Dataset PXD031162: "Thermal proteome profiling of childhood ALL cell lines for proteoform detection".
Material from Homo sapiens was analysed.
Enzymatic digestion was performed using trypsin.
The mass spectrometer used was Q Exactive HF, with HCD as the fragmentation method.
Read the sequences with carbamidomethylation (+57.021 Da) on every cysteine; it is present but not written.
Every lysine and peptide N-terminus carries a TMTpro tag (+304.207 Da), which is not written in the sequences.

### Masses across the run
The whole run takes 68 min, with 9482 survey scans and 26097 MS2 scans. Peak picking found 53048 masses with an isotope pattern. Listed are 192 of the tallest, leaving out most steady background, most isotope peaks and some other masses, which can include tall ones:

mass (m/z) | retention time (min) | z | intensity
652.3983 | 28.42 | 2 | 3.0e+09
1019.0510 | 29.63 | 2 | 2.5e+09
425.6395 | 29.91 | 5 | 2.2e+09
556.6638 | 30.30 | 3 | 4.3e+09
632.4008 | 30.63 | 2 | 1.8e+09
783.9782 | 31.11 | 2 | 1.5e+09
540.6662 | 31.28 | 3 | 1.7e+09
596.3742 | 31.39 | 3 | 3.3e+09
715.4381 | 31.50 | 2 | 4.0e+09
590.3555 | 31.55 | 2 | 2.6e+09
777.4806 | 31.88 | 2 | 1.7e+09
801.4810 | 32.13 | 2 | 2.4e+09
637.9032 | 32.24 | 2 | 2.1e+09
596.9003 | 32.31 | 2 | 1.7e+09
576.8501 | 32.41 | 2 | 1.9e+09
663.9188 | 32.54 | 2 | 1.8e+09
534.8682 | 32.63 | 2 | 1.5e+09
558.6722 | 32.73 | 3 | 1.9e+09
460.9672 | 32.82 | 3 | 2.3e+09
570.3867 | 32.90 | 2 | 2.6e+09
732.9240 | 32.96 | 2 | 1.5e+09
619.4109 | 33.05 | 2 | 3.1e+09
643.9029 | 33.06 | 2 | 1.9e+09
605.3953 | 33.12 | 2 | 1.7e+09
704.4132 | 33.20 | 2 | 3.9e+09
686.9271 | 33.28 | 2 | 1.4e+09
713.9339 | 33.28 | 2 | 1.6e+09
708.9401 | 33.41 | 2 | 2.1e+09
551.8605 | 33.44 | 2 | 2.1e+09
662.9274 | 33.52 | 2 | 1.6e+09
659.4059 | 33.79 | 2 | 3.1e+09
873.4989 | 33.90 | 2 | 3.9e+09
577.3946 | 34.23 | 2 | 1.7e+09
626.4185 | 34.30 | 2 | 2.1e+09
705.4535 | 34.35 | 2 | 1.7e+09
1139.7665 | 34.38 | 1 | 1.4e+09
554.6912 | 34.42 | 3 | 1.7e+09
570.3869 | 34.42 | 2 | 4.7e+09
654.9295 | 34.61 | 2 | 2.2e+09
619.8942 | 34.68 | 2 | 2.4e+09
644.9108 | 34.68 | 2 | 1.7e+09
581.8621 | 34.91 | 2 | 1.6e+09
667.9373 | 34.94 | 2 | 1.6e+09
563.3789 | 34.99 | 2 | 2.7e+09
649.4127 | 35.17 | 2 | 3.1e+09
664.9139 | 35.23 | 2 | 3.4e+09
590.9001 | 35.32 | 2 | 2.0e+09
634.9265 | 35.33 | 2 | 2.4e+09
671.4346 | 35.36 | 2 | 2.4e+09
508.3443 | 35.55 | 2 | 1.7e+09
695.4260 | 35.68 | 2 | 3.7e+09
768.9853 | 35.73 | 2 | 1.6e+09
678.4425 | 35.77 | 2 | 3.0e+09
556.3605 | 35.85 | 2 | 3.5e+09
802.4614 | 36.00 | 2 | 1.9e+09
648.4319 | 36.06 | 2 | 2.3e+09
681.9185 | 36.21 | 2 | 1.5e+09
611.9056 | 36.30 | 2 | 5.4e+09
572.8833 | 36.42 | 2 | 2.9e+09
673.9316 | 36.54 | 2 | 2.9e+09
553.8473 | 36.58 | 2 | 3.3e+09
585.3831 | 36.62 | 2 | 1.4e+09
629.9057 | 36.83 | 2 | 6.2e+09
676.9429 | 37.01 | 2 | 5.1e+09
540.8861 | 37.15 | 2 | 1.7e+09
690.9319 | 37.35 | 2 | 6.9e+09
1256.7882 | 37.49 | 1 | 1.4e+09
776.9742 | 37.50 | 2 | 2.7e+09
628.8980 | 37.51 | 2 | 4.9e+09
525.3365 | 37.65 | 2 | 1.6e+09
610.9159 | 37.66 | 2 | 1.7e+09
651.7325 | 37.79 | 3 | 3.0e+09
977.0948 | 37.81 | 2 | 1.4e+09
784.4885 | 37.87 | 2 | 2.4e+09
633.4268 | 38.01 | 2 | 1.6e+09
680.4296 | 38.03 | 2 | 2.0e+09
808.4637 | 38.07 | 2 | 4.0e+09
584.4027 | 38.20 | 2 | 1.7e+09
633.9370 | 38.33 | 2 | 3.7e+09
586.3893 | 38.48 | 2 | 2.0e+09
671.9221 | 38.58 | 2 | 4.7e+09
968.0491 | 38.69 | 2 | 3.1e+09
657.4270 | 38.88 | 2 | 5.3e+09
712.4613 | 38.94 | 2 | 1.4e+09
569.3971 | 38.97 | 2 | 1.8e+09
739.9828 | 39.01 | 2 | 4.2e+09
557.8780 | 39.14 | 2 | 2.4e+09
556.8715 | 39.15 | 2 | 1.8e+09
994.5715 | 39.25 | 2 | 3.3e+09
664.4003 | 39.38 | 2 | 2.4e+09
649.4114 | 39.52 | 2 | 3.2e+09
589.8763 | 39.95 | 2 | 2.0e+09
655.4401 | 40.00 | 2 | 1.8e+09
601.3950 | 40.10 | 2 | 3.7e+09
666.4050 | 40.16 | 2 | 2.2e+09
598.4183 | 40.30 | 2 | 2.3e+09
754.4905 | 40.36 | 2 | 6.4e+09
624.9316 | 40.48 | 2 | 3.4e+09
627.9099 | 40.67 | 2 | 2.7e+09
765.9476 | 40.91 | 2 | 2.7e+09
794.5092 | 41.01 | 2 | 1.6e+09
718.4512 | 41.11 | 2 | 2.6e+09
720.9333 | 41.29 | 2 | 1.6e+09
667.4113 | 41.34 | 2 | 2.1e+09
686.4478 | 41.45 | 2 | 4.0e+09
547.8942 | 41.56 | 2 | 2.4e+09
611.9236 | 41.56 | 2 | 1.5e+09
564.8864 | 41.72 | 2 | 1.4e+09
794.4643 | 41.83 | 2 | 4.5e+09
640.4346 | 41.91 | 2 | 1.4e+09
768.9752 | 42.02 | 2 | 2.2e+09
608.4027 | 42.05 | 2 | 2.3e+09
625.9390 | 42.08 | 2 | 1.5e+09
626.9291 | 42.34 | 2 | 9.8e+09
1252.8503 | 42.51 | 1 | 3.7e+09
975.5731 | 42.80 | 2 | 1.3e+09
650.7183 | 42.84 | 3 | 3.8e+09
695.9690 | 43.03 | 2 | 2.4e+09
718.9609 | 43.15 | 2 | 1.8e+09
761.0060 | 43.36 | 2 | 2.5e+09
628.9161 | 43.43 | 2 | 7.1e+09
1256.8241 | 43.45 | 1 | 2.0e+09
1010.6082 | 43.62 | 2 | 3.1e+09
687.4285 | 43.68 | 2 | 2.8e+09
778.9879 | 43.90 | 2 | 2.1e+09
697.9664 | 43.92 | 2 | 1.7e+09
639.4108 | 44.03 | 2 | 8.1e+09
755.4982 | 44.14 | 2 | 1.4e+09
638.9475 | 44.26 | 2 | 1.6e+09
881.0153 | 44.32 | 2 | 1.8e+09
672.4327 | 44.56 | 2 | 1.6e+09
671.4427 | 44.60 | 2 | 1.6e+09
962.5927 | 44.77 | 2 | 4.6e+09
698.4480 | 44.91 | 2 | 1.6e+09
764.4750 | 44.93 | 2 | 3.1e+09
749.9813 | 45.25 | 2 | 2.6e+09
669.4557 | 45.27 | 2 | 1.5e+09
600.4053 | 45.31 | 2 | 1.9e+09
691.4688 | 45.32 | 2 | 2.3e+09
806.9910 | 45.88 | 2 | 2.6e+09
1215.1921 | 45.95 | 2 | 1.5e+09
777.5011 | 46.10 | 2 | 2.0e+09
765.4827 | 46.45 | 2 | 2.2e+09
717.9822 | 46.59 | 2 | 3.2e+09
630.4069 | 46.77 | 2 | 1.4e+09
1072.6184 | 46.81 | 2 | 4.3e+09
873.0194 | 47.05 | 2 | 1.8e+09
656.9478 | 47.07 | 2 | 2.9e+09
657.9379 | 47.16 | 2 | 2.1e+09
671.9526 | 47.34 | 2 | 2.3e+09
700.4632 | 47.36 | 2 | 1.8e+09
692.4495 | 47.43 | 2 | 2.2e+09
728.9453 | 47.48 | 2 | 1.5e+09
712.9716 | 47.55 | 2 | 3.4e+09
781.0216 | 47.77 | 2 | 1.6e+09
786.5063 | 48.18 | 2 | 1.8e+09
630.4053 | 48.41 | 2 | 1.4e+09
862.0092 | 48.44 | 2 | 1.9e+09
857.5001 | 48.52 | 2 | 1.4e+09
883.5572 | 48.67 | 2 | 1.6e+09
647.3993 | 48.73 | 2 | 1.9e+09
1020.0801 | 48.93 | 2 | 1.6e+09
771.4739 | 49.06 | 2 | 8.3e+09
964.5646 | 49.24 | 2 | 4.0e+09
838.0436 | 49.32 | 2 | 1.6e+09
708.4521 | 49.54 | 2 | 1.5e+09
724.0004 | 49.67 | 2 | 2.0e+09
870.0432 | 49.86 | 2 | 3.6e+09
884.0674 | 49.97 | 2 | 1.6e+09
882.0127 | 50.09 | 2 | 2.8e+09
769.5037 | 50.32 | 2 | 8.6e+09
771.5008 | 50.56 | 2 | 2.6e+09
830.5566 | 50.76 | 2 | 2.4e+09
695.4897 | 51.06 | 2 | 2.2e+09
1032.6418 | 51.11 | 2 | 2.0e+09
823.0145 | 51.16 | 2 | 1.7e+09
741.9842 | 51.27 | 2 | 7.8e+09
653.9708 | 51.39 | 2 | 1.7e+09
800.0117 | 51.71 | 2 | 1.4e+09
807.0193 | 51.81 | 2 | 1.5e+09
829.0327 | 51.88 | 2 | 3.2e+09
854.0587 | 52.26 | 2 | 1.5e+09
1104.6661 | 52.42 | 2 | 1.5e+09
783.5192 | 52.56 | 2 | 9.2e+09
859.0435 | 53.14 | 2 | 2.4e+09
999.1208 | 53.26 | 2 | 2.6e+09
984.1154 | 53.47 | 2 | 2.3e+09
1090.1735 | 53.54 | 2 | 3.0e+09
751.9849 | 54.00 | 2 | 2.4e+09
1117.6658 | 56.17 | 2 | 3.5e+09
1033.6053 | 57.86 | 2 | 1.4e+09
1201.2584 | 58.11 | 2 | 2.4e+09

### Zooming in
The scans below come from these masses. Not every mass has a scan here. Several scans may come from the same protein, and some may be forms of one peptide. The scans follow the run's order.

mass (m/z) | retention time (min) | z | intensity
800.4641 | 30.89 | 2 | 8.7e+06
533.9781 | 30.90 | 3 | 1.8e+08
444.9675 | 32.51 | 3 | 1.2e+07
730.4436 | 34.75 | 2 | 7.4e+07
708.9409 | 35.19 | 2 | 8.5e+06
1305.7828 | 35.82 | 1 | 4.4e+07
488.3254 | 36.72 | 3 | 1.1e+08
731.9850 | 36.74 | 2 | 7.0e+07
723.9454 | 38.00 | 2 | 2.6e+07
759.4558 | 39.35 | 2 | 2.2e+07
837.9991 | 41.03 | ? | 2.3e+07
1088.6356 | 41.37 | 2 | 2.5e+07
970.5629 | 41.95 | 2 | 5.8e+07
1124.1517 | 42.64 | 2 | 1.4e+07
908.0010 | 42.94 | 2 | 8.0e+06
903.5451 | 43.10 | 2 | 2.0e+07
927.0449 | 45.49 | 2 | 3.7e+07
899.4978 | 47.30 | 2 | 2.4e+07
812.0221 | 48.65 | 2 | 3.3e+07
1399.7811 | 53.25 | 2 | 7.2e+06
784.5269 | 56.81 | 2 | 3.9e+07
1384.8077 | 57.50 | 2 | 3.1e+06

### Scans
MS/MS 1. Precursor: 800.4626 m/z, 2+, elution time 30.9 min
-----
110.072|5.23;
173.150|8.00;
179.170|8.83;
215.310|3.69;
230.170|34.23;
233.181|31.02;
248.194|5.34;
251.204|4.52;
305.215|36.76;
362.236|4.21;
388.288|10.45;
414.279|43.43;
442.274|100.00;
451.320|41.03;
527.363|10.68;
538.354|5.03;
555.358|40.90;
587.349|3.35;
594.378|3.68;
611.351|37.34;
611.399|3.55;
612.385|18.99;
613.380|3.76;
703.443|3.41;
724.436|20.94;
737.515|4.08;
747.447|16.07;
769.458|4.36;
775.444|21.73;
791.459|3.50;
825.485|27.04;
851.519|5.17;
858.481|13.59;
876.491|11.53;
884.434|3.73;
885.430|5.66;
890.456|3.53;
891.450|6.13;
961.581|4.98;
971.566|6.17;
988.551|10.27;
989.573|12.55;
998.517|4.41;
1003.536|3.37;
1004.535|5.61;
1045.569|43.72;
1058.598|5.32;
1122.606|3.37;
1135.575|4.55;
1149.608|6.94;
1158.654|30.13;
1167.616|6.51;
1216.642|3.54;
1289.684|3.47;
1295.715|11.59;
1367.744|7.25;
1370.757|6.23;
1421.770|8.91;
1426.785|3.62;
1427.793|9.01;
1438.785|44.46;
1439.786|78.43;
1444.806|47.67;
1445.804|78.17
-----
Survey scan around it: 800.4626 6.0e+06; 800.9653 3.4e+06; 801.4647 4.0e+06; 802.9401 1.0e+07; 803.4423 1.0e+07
Sequence: HLGYTLCK
Posterior probability: 0.99
Ions assigned:
m/z 110.072: imm H
m/z 305.215: tag ion
m/z 414.279: a1
m/z 442.274: b1
m/z 451.320: y1
m/z 527.363: a2
m/z 555.358: b2
m/z 611.351: y2
m/z 612.385: b3
m/z 724.436: y3
m/z 747.447: a4
m/z 775.444: b4
m/z 791.459: prec-18^2
m/z 825.485: y4
m/z 858.481: b5-18
m/z 876.491: b5
m/z 961.581: a6
m/z 971.566: b6-18
m/z 988.551: y5
m/z 989.573: b6
m/z 1045.569: y6
m/z 1149.608: b7
m/z 1158.654: y7

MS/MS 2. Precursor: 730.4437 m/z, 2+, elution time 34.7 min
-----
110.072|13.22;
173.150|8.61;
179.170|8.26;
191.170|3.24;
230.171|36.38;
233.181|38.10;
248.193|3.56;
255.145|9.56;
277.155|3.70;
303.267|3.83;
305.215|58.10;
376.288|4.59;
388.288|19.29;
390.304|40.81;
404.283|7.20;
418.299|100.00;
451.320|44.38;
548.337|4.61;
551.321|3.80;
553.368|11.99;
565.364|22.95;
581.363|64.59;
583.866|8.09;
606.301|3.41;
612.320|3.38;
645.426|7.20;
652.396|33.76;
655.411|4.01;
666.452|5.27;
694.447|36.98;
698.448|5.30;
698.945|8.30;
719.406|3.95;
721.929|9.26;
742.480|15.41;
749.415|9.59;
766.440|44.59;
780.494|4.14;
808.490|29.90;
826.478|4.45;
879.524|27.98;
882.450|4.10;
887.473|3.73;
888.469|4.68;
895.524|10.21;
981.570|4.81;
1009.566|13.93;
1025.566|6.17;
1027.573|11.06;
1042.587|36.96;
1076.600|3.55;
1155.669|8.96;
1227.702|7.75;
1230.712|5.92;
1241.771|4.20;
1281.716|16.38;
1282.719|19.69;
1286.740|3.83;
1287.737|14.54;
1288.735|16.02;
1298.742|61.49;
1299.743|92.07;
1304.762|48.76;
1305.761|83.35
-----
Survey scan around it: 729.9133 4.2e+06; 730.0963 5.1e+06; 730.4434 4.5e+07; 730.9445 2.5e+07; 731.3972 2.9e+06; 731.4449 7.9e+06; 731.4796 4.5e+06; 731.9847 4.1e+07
Sequence: LYLNSNK
Posterior probability: 0.99
Ions assigned:
m/z 277.155: int. YL
m/z 305.215: tag ion
m/z 390.304: a1
m/z 418.299: b1
m/z 451.320: y1
m/z 548.337: y2-17
m/z 553.368: a2
m/z 565.364: y2
m/z 581.363: b2
m/z 652.396: y3
m/z 666.452: a3
m/z 694.447: b3
m/z 721.929: prec-17^2
m/z 749.415: y4-17
m/z 766.440: y4
m/z 780.494: a4
m/z 808.490: b4
m/z 879.524: y5
m/z 895.524: b5
m/z 981.570: a6
m/z 1009.566: b6
m/z 1025.566: y6-17
m/z 1042.587: y6

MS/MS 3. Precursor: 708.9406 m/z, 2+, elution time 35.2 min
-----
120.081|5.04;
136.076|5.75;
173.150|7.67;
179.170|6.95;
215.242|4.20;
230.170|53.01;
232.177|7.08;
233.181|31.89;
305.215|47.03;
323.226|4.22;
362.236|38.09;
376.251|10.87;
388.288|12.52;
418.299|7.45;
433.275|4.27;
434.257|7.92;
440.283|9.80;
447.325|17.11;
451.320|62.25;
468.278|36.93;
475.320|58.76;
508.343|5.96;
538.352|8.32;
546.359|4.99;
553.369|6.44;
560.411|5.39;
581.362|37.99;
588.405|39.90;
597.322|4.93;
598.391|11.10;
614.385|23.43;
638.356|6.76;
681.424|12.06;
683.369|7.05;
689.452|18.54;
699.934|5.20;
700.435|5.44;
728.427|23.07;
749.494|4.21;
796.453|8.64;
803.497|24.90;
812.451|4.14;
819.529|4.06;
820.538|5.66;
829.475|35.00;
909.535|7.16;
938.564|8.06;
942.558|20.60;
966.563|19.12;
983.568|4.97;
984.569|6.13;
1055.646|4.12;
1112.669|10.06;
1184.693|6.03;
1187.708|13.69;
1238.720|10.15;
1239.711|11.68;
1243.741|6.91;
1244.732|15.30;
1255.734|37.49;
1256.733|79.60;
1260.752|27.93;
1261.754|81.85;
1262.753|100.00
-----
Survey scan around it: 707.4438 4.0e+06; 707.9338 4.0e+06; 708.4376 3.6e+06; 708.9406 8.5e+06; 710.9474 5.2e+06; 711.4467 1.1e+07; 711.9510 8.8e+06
Sequence: GIITNYK
Posterior probability: 0.99
Ions assigned:
m/z 136.076: imm Y
m/z 305.215: tag ion
m/z 362.236: b1
m/z 447.325: a2
m/z 451.320: y1
m/z 475.320: b2
m/z 560.411: a3
m/z 588.405: b3
m/z 614.385: y2
m/z 689.452: b4
m/z 699.934: prec-18^2
m/z 700.435: prec-18^2 13C
m/z 728.427: y3
m/z 803.497: b5
m/z 812.451: y4-17
m/z 829.475: y4
m/z 938.564: a6
m/z 942.558: y5
m/z 966.563: b6
m/z 1055.646: y6

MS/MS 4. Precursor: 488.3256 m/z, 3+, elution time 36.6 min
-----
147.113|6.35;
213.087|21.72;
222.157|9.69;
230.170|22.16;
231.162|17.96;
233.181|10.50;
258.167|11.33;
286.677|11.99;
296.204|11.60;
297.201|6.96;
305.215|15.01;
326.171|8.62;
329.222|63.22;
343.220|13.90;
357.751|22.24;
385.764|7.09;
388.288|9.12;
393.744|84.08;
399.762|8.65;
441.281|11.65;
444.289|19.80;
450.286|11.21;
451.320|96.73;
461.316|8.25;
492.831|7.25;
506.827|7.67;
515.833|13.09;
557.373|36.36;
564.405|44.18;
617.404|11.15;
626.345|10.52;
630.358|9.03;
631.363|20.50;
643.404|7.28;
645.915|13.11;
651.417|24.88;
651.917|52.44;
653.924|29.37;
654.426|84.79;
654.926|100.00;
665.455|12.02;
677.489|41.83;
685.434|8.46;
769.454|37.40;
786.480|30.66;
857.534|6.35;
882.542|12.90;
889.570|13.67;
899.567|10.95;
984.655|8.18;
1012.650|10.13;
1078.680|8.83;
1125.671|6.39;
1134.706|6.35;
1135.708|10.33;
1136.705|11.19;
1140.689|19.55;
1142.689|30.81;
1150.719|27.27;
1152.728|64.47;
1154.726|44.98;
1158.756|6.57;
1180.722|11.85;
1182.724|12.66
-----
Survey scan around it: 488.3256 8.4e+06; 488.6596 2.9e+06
Sequence: RLPDLIK
Posterior probability: 0.99
Ions assigned:
m/z 213.087: int. PD
m/z 231.162: b1^2
m/z 305.215: tag ion
m/z 326.171: int. LPD
m/z 393.744: b4^2
m/z 441.281: b5-18^2
m/z 450.286: b5^2
m/z 451.320: y1
m/z 461.316: b1
m/z 506.827: b6^2
m/z 557.373: b2-17
m/z 564.405: y2
m/z 654.426: b3-17
m/z 677.489: y3
m/z 769.454: b4-17
m/z 786.480: b4
m/z 882.542: b5-17
m/z 889.570: y5
m/z 899.567: b5
m/z 984.655: a6
m/z 1012.650: b6

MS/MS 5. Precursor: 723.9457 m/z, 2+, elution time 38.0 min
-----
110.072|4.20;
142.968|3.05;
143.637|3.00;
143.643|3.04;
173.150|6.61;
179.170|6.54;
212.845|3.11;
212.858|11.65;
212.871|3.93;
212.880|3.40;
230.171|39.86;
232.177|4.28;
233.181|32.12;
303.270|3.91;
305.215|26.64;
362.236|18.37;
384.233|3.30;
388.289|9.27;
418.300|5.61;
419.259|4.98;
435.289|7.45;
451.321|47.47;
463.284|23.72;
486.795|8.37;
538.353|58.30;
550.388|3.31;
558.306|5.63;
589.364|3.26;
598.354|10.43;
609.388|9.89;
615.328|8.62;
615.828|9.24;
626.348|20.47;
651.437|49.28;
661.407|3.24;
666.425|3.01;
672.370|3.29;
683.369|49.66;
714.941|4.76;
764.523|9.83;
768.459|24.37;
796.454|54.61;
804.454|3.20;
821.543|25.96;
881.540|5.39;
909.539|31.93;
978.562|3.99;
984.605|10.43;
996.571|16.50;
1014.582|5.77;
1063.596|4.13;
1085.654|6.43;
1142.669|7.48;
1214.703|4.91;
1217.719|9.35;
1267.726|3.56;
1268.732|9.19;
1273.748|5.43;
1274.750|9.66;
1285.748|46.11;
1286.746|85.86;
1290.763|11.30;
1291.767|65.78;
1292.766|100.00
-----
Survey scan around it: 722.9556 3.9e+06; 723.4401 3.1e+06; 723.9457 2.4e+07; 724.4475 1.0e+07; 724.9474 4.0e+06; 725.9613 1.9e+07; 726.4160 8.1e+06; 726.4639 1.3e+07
Sequence: GTYGILSK
Posterior probability: 0.99
Ions assigned:
m/z 305.215: tag ion
m/z 362.236: b1
m/z 435.289: a2
m/z 451.321: y1
m/z 463.284: b2
m/z 538.353: y2
m/z 598.354: a3
m/z 626.348: b3
m/z 651.437: y3
m/z 683.369: b4
m/z 714.941: prec-18^2
m/z 764.523: y4
m/z 768.459: a5
m/z 796.454: b5
m/z 821.543: y5
m/z 881.540: a6
m/z 909.539: b6
m/z 978.562: b7-18
m/z 984.605: y6
m/z 996.571: b7
m/z 1085.654: y7

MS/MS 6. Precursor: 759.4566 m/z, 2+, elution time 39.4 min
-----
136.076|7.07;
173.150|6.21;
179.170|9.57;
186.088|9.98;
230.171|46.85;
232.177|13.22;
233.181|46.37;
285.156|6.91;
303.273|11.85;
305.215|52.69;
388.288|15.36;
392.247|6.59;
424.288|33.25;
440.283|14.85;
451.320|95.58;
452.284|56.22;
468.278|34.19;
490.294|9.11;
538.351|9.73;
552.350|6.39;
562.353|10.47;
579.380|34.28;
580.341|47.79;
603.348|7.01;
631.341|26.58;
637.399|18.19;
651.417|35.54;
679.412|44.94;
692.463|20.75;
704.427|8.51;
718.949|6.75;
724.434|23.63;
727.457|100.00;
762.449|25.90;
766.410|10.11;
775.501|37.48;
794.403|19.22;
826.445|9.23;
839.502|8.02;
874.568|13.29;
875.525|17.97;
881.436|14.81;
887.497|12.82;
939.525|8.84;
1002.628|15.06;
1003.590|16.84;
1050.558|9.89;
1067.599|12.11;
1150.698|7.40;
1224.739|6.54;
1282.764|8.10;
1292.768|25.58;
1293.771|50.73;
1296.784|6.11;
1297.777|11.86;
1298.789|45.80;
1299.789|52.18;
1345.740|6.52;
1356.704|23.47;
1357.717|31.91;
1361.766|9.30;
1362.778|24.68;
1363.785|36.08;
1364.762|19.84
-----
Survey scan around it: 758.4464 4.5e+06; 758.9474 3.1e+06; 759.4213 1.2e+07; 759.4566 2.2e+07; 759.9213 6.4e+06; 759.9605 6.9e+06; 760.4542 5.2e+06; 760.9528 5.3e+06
Sequence: FQVM(+15.99)IQK
Posterior probability: 0.99
Ions assigned:
m/z 305.215: tag ion
m/z 424.288: a1
m/z 451.320: y1
m/z 452.284: b1
m/z 552.350: a2
m/z 562.353: y2-17
m/z 579.380: y2
m/z 580.341: b2
m/z 651.417: a3
m/z 679.412: b3
m/z 692.463: y3
m/z 727.457: prec-64^2
m/z 762.449: b4-64
m/z 775.501: y4-64
m/z 826.445: b4
m/z 839.502: y4
m/z 874.568: y5-64
m/z 939.525: b5
m/z 1002.628: y6-64
m/z 1003.590: b6-64
m/z 1050.558: b6-17
m/z 1067.599: b6

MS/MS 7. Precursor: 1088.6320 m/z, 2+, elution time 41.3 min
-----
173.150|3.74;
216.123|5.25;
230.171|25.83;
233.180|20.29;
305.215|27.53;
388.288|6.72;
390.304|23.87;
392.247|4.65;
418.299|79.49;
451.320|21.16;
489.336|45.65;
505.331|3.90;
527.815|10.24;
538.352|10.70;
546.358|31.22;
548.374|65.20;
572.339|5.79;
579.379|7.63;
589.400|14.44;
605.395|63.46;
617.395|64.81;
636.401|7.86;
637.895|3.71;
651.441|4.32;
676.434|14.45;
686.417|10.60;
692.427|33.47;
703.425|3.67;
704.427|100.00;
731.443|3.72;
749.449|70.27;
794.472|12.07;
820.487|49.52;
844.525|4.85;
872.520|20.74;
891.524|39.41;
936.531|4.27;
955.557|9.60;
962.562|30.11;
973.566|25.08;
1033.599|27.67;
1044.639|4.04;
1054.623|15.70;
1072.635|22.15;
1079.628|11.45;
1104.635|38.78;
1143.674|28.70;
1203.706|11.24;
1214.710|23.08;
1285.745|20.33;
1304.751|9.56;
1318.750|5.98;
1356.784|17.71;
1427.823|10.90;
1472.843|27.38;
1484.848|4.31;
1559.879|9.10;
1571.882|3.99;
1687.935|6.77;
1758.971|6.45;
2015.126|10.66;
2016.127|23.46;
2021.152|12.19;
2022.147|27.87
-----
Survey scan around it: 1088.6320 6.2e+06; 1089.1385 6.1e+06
Sequence: LAGASPATVAAAAAGSGPK
Posterior probability: 0.99
Ions assigned:
m/z 305.215: tag ion
m/z 390.304: a1
m/z 418.299: b1
m/z 451.320: y1
m/z 489.336: b2
m/z 546.358: b3
m/z 548.374: y2
m/z 589.400: a4
m/z 605.395: y3
m/z 617.395: b4
m/z 676.434: a5
m/z 686.417: b5-18
m/z 692.427: y4
m/z 704.427: b5
m/z 731.443: y5-18
m/z 749.449: y5
m/z 820.487: y6
m/z 844.525: a7
m/z 872.520: b7
m/z 891.524: y7
m/z 955.557: b8-18
m/z 962.562: y8
m/z 973.566: b8
m/z 1033.599: y9
m/z 1044.639: a9
m/z 1054.623: b9-18
m/z 1072.635: b9
m/z 1079.628: prec-18^2
m/z 1104.635: y10
m/z 1143.674: b10
m/z 1203.706: y11
m/z 1214.710: b11
m/z 1285.745: b12
m/z 1304.751: y12
m/z 1356.784: b13
m/z 1427.823: b14
m/z 1472.843: y14
m/z 1484.848: b15
m/z 1559.879: y15
m/z 1571.882: b16
m/z 1687.935: y17
m/z 1758.971: y18

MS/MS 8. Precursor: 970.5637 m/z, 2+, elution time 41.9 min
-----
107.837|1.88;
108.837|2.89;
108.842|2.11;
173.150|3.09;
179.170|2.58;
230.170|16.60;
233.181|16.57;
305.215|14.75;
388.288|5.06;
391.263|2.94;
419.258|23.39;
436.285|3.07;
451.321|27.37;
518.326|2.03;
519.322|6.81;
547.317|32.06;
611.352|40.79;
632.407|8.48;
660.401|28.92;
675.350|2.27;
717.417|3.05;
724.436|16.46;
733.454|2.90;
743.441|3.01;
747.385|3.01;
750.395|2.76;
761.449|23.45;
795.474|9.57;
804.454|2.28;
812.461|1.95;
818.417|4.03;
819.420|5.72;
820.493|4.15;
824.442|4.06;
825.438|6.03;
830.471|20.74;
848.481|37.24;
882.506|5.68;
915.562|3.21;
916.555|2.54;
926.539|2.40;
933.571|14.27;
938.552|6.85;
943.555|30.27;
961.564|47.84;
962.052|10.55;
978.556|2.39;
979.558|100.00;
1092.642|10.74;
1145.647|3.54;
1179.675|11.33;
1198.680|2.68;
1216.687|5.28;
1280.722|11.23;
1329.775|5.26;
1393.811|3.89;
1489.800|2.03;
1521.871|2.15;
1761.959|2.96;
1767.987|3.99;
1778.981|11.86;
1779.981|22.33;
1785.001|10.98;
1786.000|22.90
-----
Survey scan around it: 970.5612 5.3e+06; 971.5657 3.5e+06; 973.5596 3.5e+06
Sequence: NQLTSLPSAICK
Posterior probability: 0.99
Ions assigned:
m/z 305.215: tag ion
m/z 391.263: a1
m/z 419.258: b1
m/z 451.321: y1
m/z 519.322: a2
m/z 547.317: b2
m/z 611.352: y2
m/z 632.407: a3
m/z 660.401: b3
m/z 724.436: y3
m/z 733.454: a4
m/z 743.441: b4-18
m/z 761.449: b4
m/z 795.474: y4
m/z 830.471: b5-18
m/z 848.481: b5
m/z 882.506: y5
m/z 933.571: a6
m/z 943.555: b6-18
m/z 961.564: b6
m/z 962.052: prec-17^2
m/z 979.558: y6
m/z 1092.642: y7
m/z 1145.647: b8
m/z 1179.675: y8
m/z 1198.680: b9-18
m/z 1216.687: b9
m/z 1280.722: y9
m/z 1329.775: b10
m/z 1393.811: y10
m/z 1489.800: b11
m/z 1521.871: y11

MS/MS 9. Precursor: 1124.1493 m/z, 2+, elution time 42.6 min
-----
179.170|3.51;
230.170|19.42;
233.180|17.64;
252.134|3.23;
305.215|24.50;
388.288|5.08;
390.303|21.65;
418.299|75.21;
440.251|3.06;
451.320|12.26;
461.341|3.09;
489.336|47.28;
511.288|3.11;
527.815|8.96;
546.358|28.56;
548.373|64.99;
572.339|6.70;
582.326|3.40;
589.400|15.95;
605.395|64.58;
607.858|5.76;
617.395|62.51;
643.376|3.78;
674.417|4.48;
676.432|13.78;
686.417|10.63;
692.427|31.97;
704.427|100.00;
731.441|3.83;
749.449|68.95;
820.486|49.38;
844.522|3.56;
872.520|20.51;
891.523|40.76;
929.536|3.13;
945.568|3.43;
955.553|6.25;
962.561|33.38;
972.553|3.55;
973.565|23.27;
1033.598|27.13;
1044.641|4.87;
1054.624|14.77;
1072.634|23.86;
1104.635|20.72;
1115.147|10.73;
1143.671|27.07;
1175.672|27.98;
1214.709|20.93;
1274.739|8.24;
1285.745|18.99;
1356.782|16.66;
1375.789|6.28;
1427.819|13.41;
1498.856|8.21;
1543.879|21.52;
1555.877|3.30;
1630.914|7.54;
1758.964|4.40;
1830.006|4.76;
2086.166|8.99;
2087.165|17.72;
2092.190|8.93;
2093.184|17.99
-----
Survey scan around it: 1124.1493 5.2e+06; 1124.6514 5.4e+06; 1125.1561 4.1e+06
Sequence: LAGASPATVAAAAAAGSGPK
Posterior probability: 0.99
Ions assigned:
m/z 305.215: tag ion
m/z 390.303: a1
m/z 418.299: b1
m/z 440.251: int. PATVA
m/z 451.320: y1
m/z 461.341: a2
m/z 489.336: b2
m/z 511.288: int. PATVAA
m/z 546.358: b3
m/z 548.373: y2
m/z 589.400: a4
m/z 605.395: y3
m/z 617.395: b4
m/z 674.417: y4-18
m/z 676.432: a5
m/z 686.417: b5-18
m/z 692.427: y4
m/z 704.427: b5
m/z 731.441: y5-18
m/z 749.449: y5
m/z 820.486: y6
m/z 844.522: a7
m/z 872.520: b7
m/z 891.523: y7
m/z 945.568: a8
m/z 955.553: b8-18
m/z 962.561: y8
m/z 973.565: b8
m/z 1033.598: y9
m/z 1044.641: a9
m/z 1054.624: b9-18
m/z 1072.634: b9
m/z 1104.635: y10
m/z 1115.147: prec-18^2
m/z 1143.671: b10
m/z 1175.672: y11
m/z 1214.709: b11
m/z 1274.739: y12
m/z 1285.745: b12
m/z 1356.782: b13
m/z 1375.789: y13
m/z 1427.819: b14
m/z 1498.856: b15
m/z 1543.879: y15
m/z 1555.877: b16
m/z 1630.914: y16
m/z 1758.964: y18
m/z 1830.006: y19

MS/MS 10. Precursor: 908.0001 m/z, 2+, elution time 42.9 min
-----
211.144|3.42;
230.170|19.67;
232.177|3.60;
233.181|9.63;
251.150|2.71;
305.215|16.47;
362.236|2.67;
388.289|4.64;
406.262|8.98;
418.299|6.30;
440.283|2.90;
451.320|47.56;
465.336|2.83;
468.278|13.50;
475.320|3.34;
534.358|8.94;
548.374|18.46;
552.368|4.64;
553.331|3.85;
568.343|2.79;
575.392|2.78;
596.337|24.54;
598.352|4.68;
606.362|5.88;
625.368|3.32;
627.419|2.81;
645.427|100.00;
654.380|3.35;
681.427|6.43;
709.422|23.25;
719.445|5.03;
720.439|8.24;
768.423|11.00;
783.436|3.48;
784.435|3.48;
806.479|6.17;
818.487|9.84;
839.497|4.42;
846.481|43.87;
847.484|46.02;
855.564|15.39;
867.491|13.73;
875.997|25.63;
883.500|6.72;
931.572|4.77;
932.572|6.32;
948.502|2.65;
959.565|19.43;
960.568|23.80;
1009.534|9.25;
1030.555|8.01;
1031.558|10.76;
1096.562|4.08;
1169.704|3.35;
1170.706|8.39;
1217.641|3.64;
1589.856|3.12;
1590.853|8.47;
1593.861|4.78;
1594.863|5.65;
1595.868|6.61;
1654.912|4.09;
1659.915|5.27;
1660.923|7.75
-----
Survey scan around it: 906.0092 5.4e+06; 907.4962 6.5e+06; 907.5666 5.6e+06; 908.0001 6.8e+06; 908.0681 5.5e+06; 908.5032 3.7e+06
Sequence: TFTNVYWM(+15.99)K picked at isotope +1
Posterior probability: 0.90
Ions assigned:
m/z 305.215: tag ion
m/z 406.262: b1
m/z 451.320: y1
m/z 534.358: y2-64
m/z 553.331: b2
m/z 598.352: y2
m/z 654.380: b3
m/z 720.439: y3-64
m/z 768.423: b4
m/z 784.435: y3
m/z 839.497: a5
m/z 867.491: b5
m/z 883.500: y4-64
m/z 1030.555: b6
m/z 1031.558: b6 13C

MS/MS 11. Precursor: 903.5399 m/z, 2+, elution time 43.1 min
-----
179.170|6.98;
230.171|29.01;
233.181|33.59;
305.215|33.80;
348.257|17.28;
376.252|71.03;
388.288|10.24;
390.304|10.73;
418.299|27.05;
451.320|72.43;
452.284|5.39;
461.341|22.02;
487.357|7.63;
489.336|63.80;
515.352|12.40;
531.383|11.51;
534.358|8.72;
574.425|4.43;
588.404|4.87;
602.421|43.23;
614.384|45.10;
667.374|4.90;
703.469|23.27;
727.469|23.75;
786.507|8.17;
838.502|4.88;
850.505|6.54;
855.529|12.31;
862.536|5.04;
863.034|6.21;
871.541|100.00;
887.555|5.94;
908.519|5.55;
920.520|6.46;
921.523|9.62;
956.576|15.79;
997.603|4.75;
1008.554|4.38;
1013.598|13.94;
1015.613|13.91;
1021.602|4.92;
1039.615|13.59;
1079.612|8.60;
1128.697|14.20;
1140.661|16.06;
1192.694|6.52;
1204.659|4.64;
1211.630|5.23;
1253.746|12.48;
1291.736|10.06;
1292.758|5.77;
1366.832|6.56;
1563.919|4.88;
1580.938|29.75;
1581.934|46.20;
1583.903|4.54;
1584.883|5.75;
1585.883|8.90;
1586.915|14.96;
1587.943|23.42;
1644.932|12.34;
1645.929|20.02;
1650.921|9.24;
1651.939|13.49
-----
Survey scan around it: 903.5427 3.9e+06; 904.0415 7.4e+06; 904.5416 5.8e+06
Sequence: AILTM(+15.99)TQLYK
Posterior probability: 0.99
Ions assigned:
m/z 305.215: tag ion
m/z 348.257: a1
m/z 376.252: b1
m/z 451.320: y1
m/z 461.341: a2
m/z 489.336: b2
m/z 574.425: a3
m/z 602.421: b3
m/z 614.384: y2
m/z 703.469: b4
m/z 727.469: y3
m/z 786.507: b5-64
m/z 838.502: y4-17
m/z 850.505: b5
m/z 855.529: y4
m/z 871.541: prec-64^2
m/z 887.555: b6-64
m/z 956.576: y5
m/z 1015.613: b7-64
m/z 1039.615: y6-64
m/z 1079.612: b7
m/z 1128.697: b8-64
m/z 1140.661: y7-64
m/z 1192.694: b8
m/z 1204.659: y7
m/z 1253.746: y8-64
m/z 1366.832: y9-64

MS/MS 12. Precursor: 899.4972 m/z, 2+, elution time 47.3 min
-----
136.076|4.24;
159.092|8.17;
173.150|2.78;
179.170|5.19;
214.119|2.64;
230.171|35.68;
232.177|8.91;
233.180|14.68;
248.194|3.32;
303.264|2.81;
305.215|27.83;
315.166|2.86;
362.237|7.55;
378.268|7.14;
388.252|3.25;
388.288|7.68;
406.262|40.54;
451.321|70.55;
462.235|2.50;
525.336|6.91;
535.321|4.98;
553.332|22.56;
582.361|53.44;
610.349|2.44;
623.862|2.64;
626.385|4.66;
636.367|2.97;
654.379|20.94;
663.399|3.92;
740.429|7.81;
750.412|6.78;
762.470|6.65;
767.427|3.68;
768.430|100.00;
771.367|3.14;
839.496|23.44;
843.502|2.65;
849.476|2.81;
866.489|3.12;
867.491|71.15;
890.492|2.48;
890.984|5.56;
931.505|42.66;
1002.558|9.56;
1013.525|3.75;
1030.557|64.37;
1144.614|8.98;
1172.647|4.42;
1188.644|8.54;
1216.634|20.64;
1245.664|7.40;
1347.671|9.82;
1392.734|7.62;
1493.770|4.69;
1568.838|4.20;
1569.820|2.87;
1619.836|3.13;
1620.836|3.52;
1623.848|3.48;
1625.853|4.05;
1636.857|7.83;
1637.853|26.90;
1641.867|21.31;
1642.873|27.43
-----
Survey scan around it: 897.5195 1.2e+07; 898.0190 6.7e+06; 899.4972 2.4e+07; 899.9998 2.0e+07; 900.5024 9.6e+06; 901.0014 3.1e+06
Sequence: TFTNVYWMK
Posterior probability: 0.99
Ions assigned:
m/z 136.076: imm Y
m/z 159.092: imm W
m/z 214.119: int. NV
m/z 305.215: tag ion
m/z 315.166: int. TNV
m/z 378.268: a1
m/z 406.262: b1
m/z 451.321: y1
m/z 462.235: int. FTNV
m/z 525.336: a2
m/z 535.321: b2-18
m/z 553.332: b2
m/z 582.361: y2
m/z 626.385: a3
m/z 636.367: b3-18
m/z 654.379: b3
m/z 740.429: a4
m/z 750.412: b4-18
m/z 768.430: b4
m/z 839.496: a5
m/z 849.476: b5-18
m/z 867.491: b5
m/z 890.492: prec-18^2
m/z 890.984: prec-17^2
m/z 931.505: y4
m/z 1002.558: a6
m/z 1013.525: b6-17
m/z 1030.557: b6
m/z 1144.614: y6
m/z 1188.644: a7
m/z 1216.634: b7
m/z 1245.664: y7
m/z 1347.671: b8
m/z 1392.734: y8

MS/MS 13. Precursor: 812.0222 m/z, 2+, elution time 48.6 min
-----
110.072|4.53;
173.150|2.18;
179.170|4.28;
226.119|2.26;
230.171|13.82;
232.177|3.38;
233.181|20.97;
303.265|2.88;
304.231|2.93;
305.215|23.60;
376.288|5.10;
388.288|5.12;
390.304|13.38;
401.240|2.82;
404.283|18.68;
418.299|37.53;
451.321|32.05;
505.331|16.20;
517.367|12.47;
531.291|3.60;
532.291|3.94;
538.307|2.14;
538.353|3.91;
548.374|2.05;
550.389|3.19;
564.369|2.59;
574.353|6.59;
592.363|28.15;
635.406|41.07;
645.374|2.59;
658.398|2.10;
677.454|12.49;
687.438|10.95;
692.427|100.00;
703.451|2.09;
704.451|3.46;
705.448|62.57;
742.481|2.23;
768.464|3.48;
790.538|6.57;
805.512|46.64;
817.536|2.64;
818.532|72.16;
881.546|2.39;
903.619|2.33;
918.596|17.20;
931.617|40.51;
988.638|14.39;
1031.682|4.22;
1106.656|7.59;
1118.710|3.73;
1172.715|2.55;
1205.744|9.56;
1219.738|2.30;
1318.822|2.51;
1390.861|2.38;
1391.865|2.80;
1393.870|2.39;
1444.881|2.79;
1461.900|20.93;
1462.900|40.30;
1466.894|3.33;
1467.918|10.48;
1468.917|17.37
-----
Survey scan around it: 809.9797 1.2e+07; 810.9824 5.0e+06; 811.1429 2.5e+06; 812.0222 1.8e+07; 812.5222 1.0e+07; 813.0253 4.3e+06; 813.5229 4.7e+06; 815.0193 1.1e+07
Sequence: LSSLIIGPSK
Posterior probability: 0.99
Ions assigned:
m/z 305.215: tag ion
m/z 390.304: a1
m/z 401.240: int. SSLI
m/z 418.299: b1
m/z 451.321: y1
m/z 505.331: b2
m/z 538.353: y2
m/z 564.369: a3
m/z 574.353: b3-18
m/z 592.363: b3
m/z 635.406: y3
m/z 677.454: a4
m/z 687.438: b4-18
m/z 692.427: y4
m/z 705.448: b4
m/z 790.538: a5
m/z 805.512: y5
m/z 818.532: b5
m/z 903.619: a6
m/z 918.596: y6
m/z 931.617: b6
m/z 988.638: b7
m/z 1031.682: y7
m/z 1118.710: y8
m/z 1172.715: b9
m/z 1205.744: y9

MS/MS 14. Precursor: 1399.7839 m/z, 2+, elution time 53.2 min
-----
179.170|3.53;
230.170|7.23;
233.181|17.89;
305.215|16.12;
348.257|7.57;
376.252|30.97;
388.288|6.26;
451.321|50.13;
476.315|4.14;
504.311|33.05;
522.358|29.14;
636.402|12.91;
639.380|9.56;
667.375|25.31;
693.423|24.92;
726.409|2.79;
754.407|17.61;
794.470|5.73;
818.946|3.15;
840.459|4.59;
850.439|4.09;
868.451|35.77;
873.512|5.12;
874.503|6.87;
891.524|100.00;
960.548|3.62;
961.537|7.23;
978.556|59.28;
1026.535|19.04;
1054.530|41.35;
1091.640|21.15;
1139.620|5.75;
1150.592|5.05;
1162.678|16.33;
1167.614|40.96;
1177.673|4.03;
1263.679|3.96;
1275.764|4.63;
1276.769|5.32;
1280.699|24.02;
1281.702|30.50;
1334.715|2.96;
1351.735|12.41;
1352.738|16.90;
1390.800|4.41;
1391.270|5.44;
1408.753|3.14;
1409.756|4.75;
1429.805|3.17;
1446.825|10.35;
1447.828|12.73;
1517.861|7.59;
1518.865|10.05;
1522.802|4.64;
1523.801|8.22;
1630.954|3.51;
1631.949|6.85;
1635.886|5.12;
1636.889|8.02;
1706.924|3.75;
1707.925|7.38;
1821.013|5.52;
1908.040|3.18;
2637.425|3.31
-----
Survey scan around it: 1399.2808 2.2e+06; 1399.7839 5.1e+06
Sequence: AQYSNWLLAGNLALSPTGNAK picked at isotope +1
Posterior probability: 0.99
Ions assigned:
m/z 305.215: tag ion
m/z 348.257: a1
m/z 376.252: b1
m/z 451.321: y1
m/z 476.315: a2
m/z 504.311: b2
m/z 522.358: y2
m/z 636.402: y3
m/z 639.380: a3
m/z 667.375: b3
m/z 693.423: y4
m/z 726.409: a4
m/z 754.407: b4
m/z 794.470: y5
m/z 840.459: a5
m/z 850.439: b5-18
m/z 868.451: b5
m/z 873.512: y6-18
m/z 874.503: y6-17
m/z 891.524: y6
m/z 960.548: y7-18
m/z 961.537: y7-17
m/z 978.556: y7
m/z 1026.535: a6
m/z 1054.530: b6
m/z 1091.640: y8
m/z 1139.620: a7
m/z 1150.592: b7-17
m/z 1162.678: y9
m/z 1167.614: b7
m/z 1263.679: b8-17
m/z 1275.764: y10
m/z 1276.769: y10 13C
m/z 1280.699: b8
m/z 1281.702: b8 13C
m/z 1334.715: b9-17
m/z 1351.735: b9
m/z 1352.738: b9 13C
m/z 1408.753: b10
m/z 1409.756: b10 13C
m/z 1429.805: y12-17
m/z 1446.825: y12
m/z 1447.828: y12 13C
m/z 1517.861: y13
m/z 1518.865: y13 13C
m/z 1522.802: b11
m/z 1523.801: b11 13C
m/z 1630.954: y14
m/z 1631.949: y14 13C
m/z 1635.886: b12
m/z 1636.889: b12 13C
m/z 1706.924: b13
m/z 1707.925: b13 13C

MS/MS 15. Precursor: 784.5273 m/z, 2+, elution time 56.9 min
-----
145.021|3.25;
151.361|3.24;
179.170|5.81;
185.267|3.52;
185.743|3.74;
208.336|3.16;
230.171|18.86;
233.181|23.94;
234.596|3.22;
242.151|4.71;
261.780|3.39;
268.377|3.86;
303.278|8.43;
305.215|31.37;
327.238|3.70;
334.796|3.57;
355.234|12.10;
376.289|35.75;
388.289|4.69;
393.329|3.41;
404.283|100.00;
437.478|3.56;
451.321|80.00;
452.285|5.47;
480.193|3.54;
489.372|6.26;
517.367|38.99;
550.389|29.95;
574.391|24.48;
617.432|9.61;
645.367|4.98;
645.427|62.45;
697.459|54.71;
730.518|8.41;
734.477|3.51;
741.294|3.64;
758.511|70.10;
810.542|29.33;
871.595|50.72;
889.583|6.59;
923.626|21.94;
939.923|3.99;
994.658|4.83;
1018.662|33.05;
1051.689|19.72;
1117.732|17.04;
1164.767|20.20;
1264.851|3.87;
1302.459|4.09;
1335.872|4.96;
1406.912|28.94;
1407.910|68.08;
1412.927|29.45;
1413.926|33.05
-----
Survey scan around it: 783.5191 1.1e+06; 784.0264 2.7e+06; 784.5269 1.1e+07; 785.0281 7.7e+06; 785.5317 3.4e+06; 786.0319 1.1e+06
Sequence: VLGALLFVK
Posterior probability: 0.99
Ions assigned:
m/z 242.151: int. LGA
m/z 305.215: tag ion
m/z 355.234: int. LGAL
m/z 376.289: a1
m/z 404.283: b1
m/z 451.321: y1
m/z 489.372: a2
m/z 517.367: b2
m/z 550.389: y2
m/z 574.391: b3
m/z 617.432: a4
m/z 645.427: b4
m/z 697.459: y3
m/z 730.518: a5
m/z 758.511: b5
m/z 810.542: y4
m/z 871.595: b6
m/z 923.626: y5
m/z 994.658: y6
m/z 1018.662: b7
m/z 1051.689: y7
m/z 1117.732: b8
m/z 1164.767: y8

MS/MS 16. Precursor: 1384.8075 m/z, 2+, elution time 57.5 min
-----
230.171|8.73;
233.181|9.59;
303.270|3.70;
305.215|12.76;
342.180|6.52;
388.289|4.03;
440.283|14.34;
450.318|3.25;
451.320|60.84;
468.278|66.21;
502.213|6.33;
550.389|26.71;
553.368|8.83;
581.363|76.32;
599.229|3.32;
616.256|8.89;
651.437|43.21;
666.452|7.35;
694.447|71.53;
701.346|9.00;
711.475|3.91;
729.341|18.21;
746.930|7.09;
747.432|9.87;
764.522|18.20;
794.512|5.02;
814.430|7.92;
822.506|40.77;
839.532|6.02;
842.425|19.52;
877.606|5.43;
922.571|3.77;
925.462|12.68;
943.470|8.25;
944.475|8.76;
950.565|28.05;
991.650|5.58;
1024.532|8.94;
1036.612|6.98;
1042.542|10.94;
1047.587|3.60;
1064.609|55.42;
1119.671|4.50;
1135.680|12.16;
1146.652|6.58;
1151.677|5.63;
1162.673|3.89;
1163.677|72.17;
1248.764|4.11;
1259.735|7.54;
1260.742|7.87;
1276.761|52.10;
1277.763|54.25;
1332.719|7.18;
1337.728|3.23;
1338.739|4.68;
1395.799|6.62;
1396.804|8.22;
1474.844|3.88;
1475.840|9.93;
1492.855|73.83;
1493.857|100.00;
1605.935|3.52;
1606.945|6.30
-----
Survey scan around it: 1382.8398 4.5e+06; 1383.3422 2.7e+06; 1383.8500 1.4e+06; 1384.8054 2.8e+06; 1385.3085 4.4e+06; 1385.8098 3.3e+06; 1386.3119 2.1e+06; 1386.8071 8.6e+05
Sequence: YLIQQNVIPPFCNLLTVK
Posterior probability: 0.99
Ions assigned:
m/z 305.215: tag ion
m/z 342.180: int. QNV
m/z 440.283: a1
m/z 451.320: y1
m/z 468.278: b1
m/z 502.213: int. PPFC
m/z 550.389: y2
m/z 553.368: a2
m/z 581.363: b2
m/z 616.256: int. PPFCN
m/z 651.437: y3
m/z 666.452: a3
m/z 694.447: b3
m/z 729.341: int. PPFCNL
m/z 746.930: y10^2
m/z 747.432: y10^2 13C
m/z 764.522: y4
m/z 794.512: a4
m/z 822.506: b4
m/z 877.606: y5
m/z 922.571: a5
m/z 950.565: b5
m/z 991.650: y6
m/z 1036.612: a6
m/z 1047.587: b6-17
m/z 1064.609: b6
m/z 1135.680: a7
m/z 1146.652: b7-17
m/z 1151.677: y7
m/z 1163.677: b7
m/z 1248.764: a8
m/z 1259.735: b8-17
m/z 1260.742: b8-17 13C
m/z 1276.761: b8
m/z 1277.763: b8 13C
m/z 1395.799: y9
m/z 1396.804: y9 13C
m/z 1474.844: y10-18
m/z 1475.840: y10-17
m/z 1492.855: y10
m/z 1493.857: y10 13C
m/z 1605.935: y11
m/z 1606.945: y11 13C

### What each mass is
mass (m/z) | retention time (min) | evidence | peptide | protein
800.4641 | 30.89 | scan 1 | HLGYTLCK | HUWE1
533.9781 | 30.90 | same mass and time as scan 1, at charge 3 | HLGYTLCK | HUWE1
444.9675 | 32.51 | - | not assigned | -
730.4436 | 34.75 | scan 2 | LYLNSNK | FLII
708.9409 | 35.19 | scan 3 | GIITNYK | GFPT1 (or a close relative)
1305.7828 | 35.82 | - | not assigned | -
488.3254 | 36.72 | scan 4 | RLPDLIK | GFPT1
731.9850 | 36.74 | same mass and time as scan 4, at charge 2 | RLPDLIK | GFPT1
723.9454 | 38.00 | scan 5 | GTYGILSK | GOLGA3
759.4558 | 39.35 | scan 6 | FQVM(+15.99)IQK | TRAPPC6B
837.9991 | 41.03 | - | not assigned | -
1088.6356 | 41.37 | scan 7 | LAGASPATVAAAAAGSGPK | a variant or close relative of FLII
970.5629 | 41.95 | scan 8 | NQLTSLPSAICK | FLII
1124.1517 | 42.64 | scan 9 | LAGASPATVAAAAAAGSGPK | FLII
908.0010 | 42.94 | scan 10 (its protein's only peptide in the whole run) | TFTNVYWM(+15.99)K picked at isotope +1 | PDF (rests on one peptide)
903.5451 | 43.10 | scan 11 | AILTM(+15.99)TQLYK | SYMPK
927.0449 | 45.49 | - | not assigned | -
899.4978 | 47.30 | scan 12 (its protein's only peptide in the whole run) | TFTNVYWMK | PDF (rests on one peptide)
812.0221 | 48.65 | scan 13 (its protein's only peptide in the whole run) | LSSLIIGPSK | LARP4B (rests on one peptide)
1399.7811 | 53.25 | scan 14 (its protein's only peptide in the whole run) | AQYSNWLLAGNLALSPTGNAK picked at isotope +1 | POGK (rests on one peptide)
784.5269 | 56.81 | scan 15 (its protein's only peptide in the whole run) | VLGALLFVK | TRAPPC5 (rests on one peptide)
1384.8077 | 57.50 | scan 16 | YLIQQNVIPPFCNLLTVK | KPNA4

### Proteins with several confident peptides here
- Scans 2, 7, 8 and 9: 4 peptides of Protein flightless-1 homolog (FLII, Q13045) or of its close relatives.
- Scans 3 and 4: 2 peptides of Glutamine--fructose-6-phosphate aminotransferase [isomerizing] 1 (GFPT1, Q06210). These scans cover residues 124-130 and 530-536 of its 699 residues. 1 of the peptides could also come from a close relative.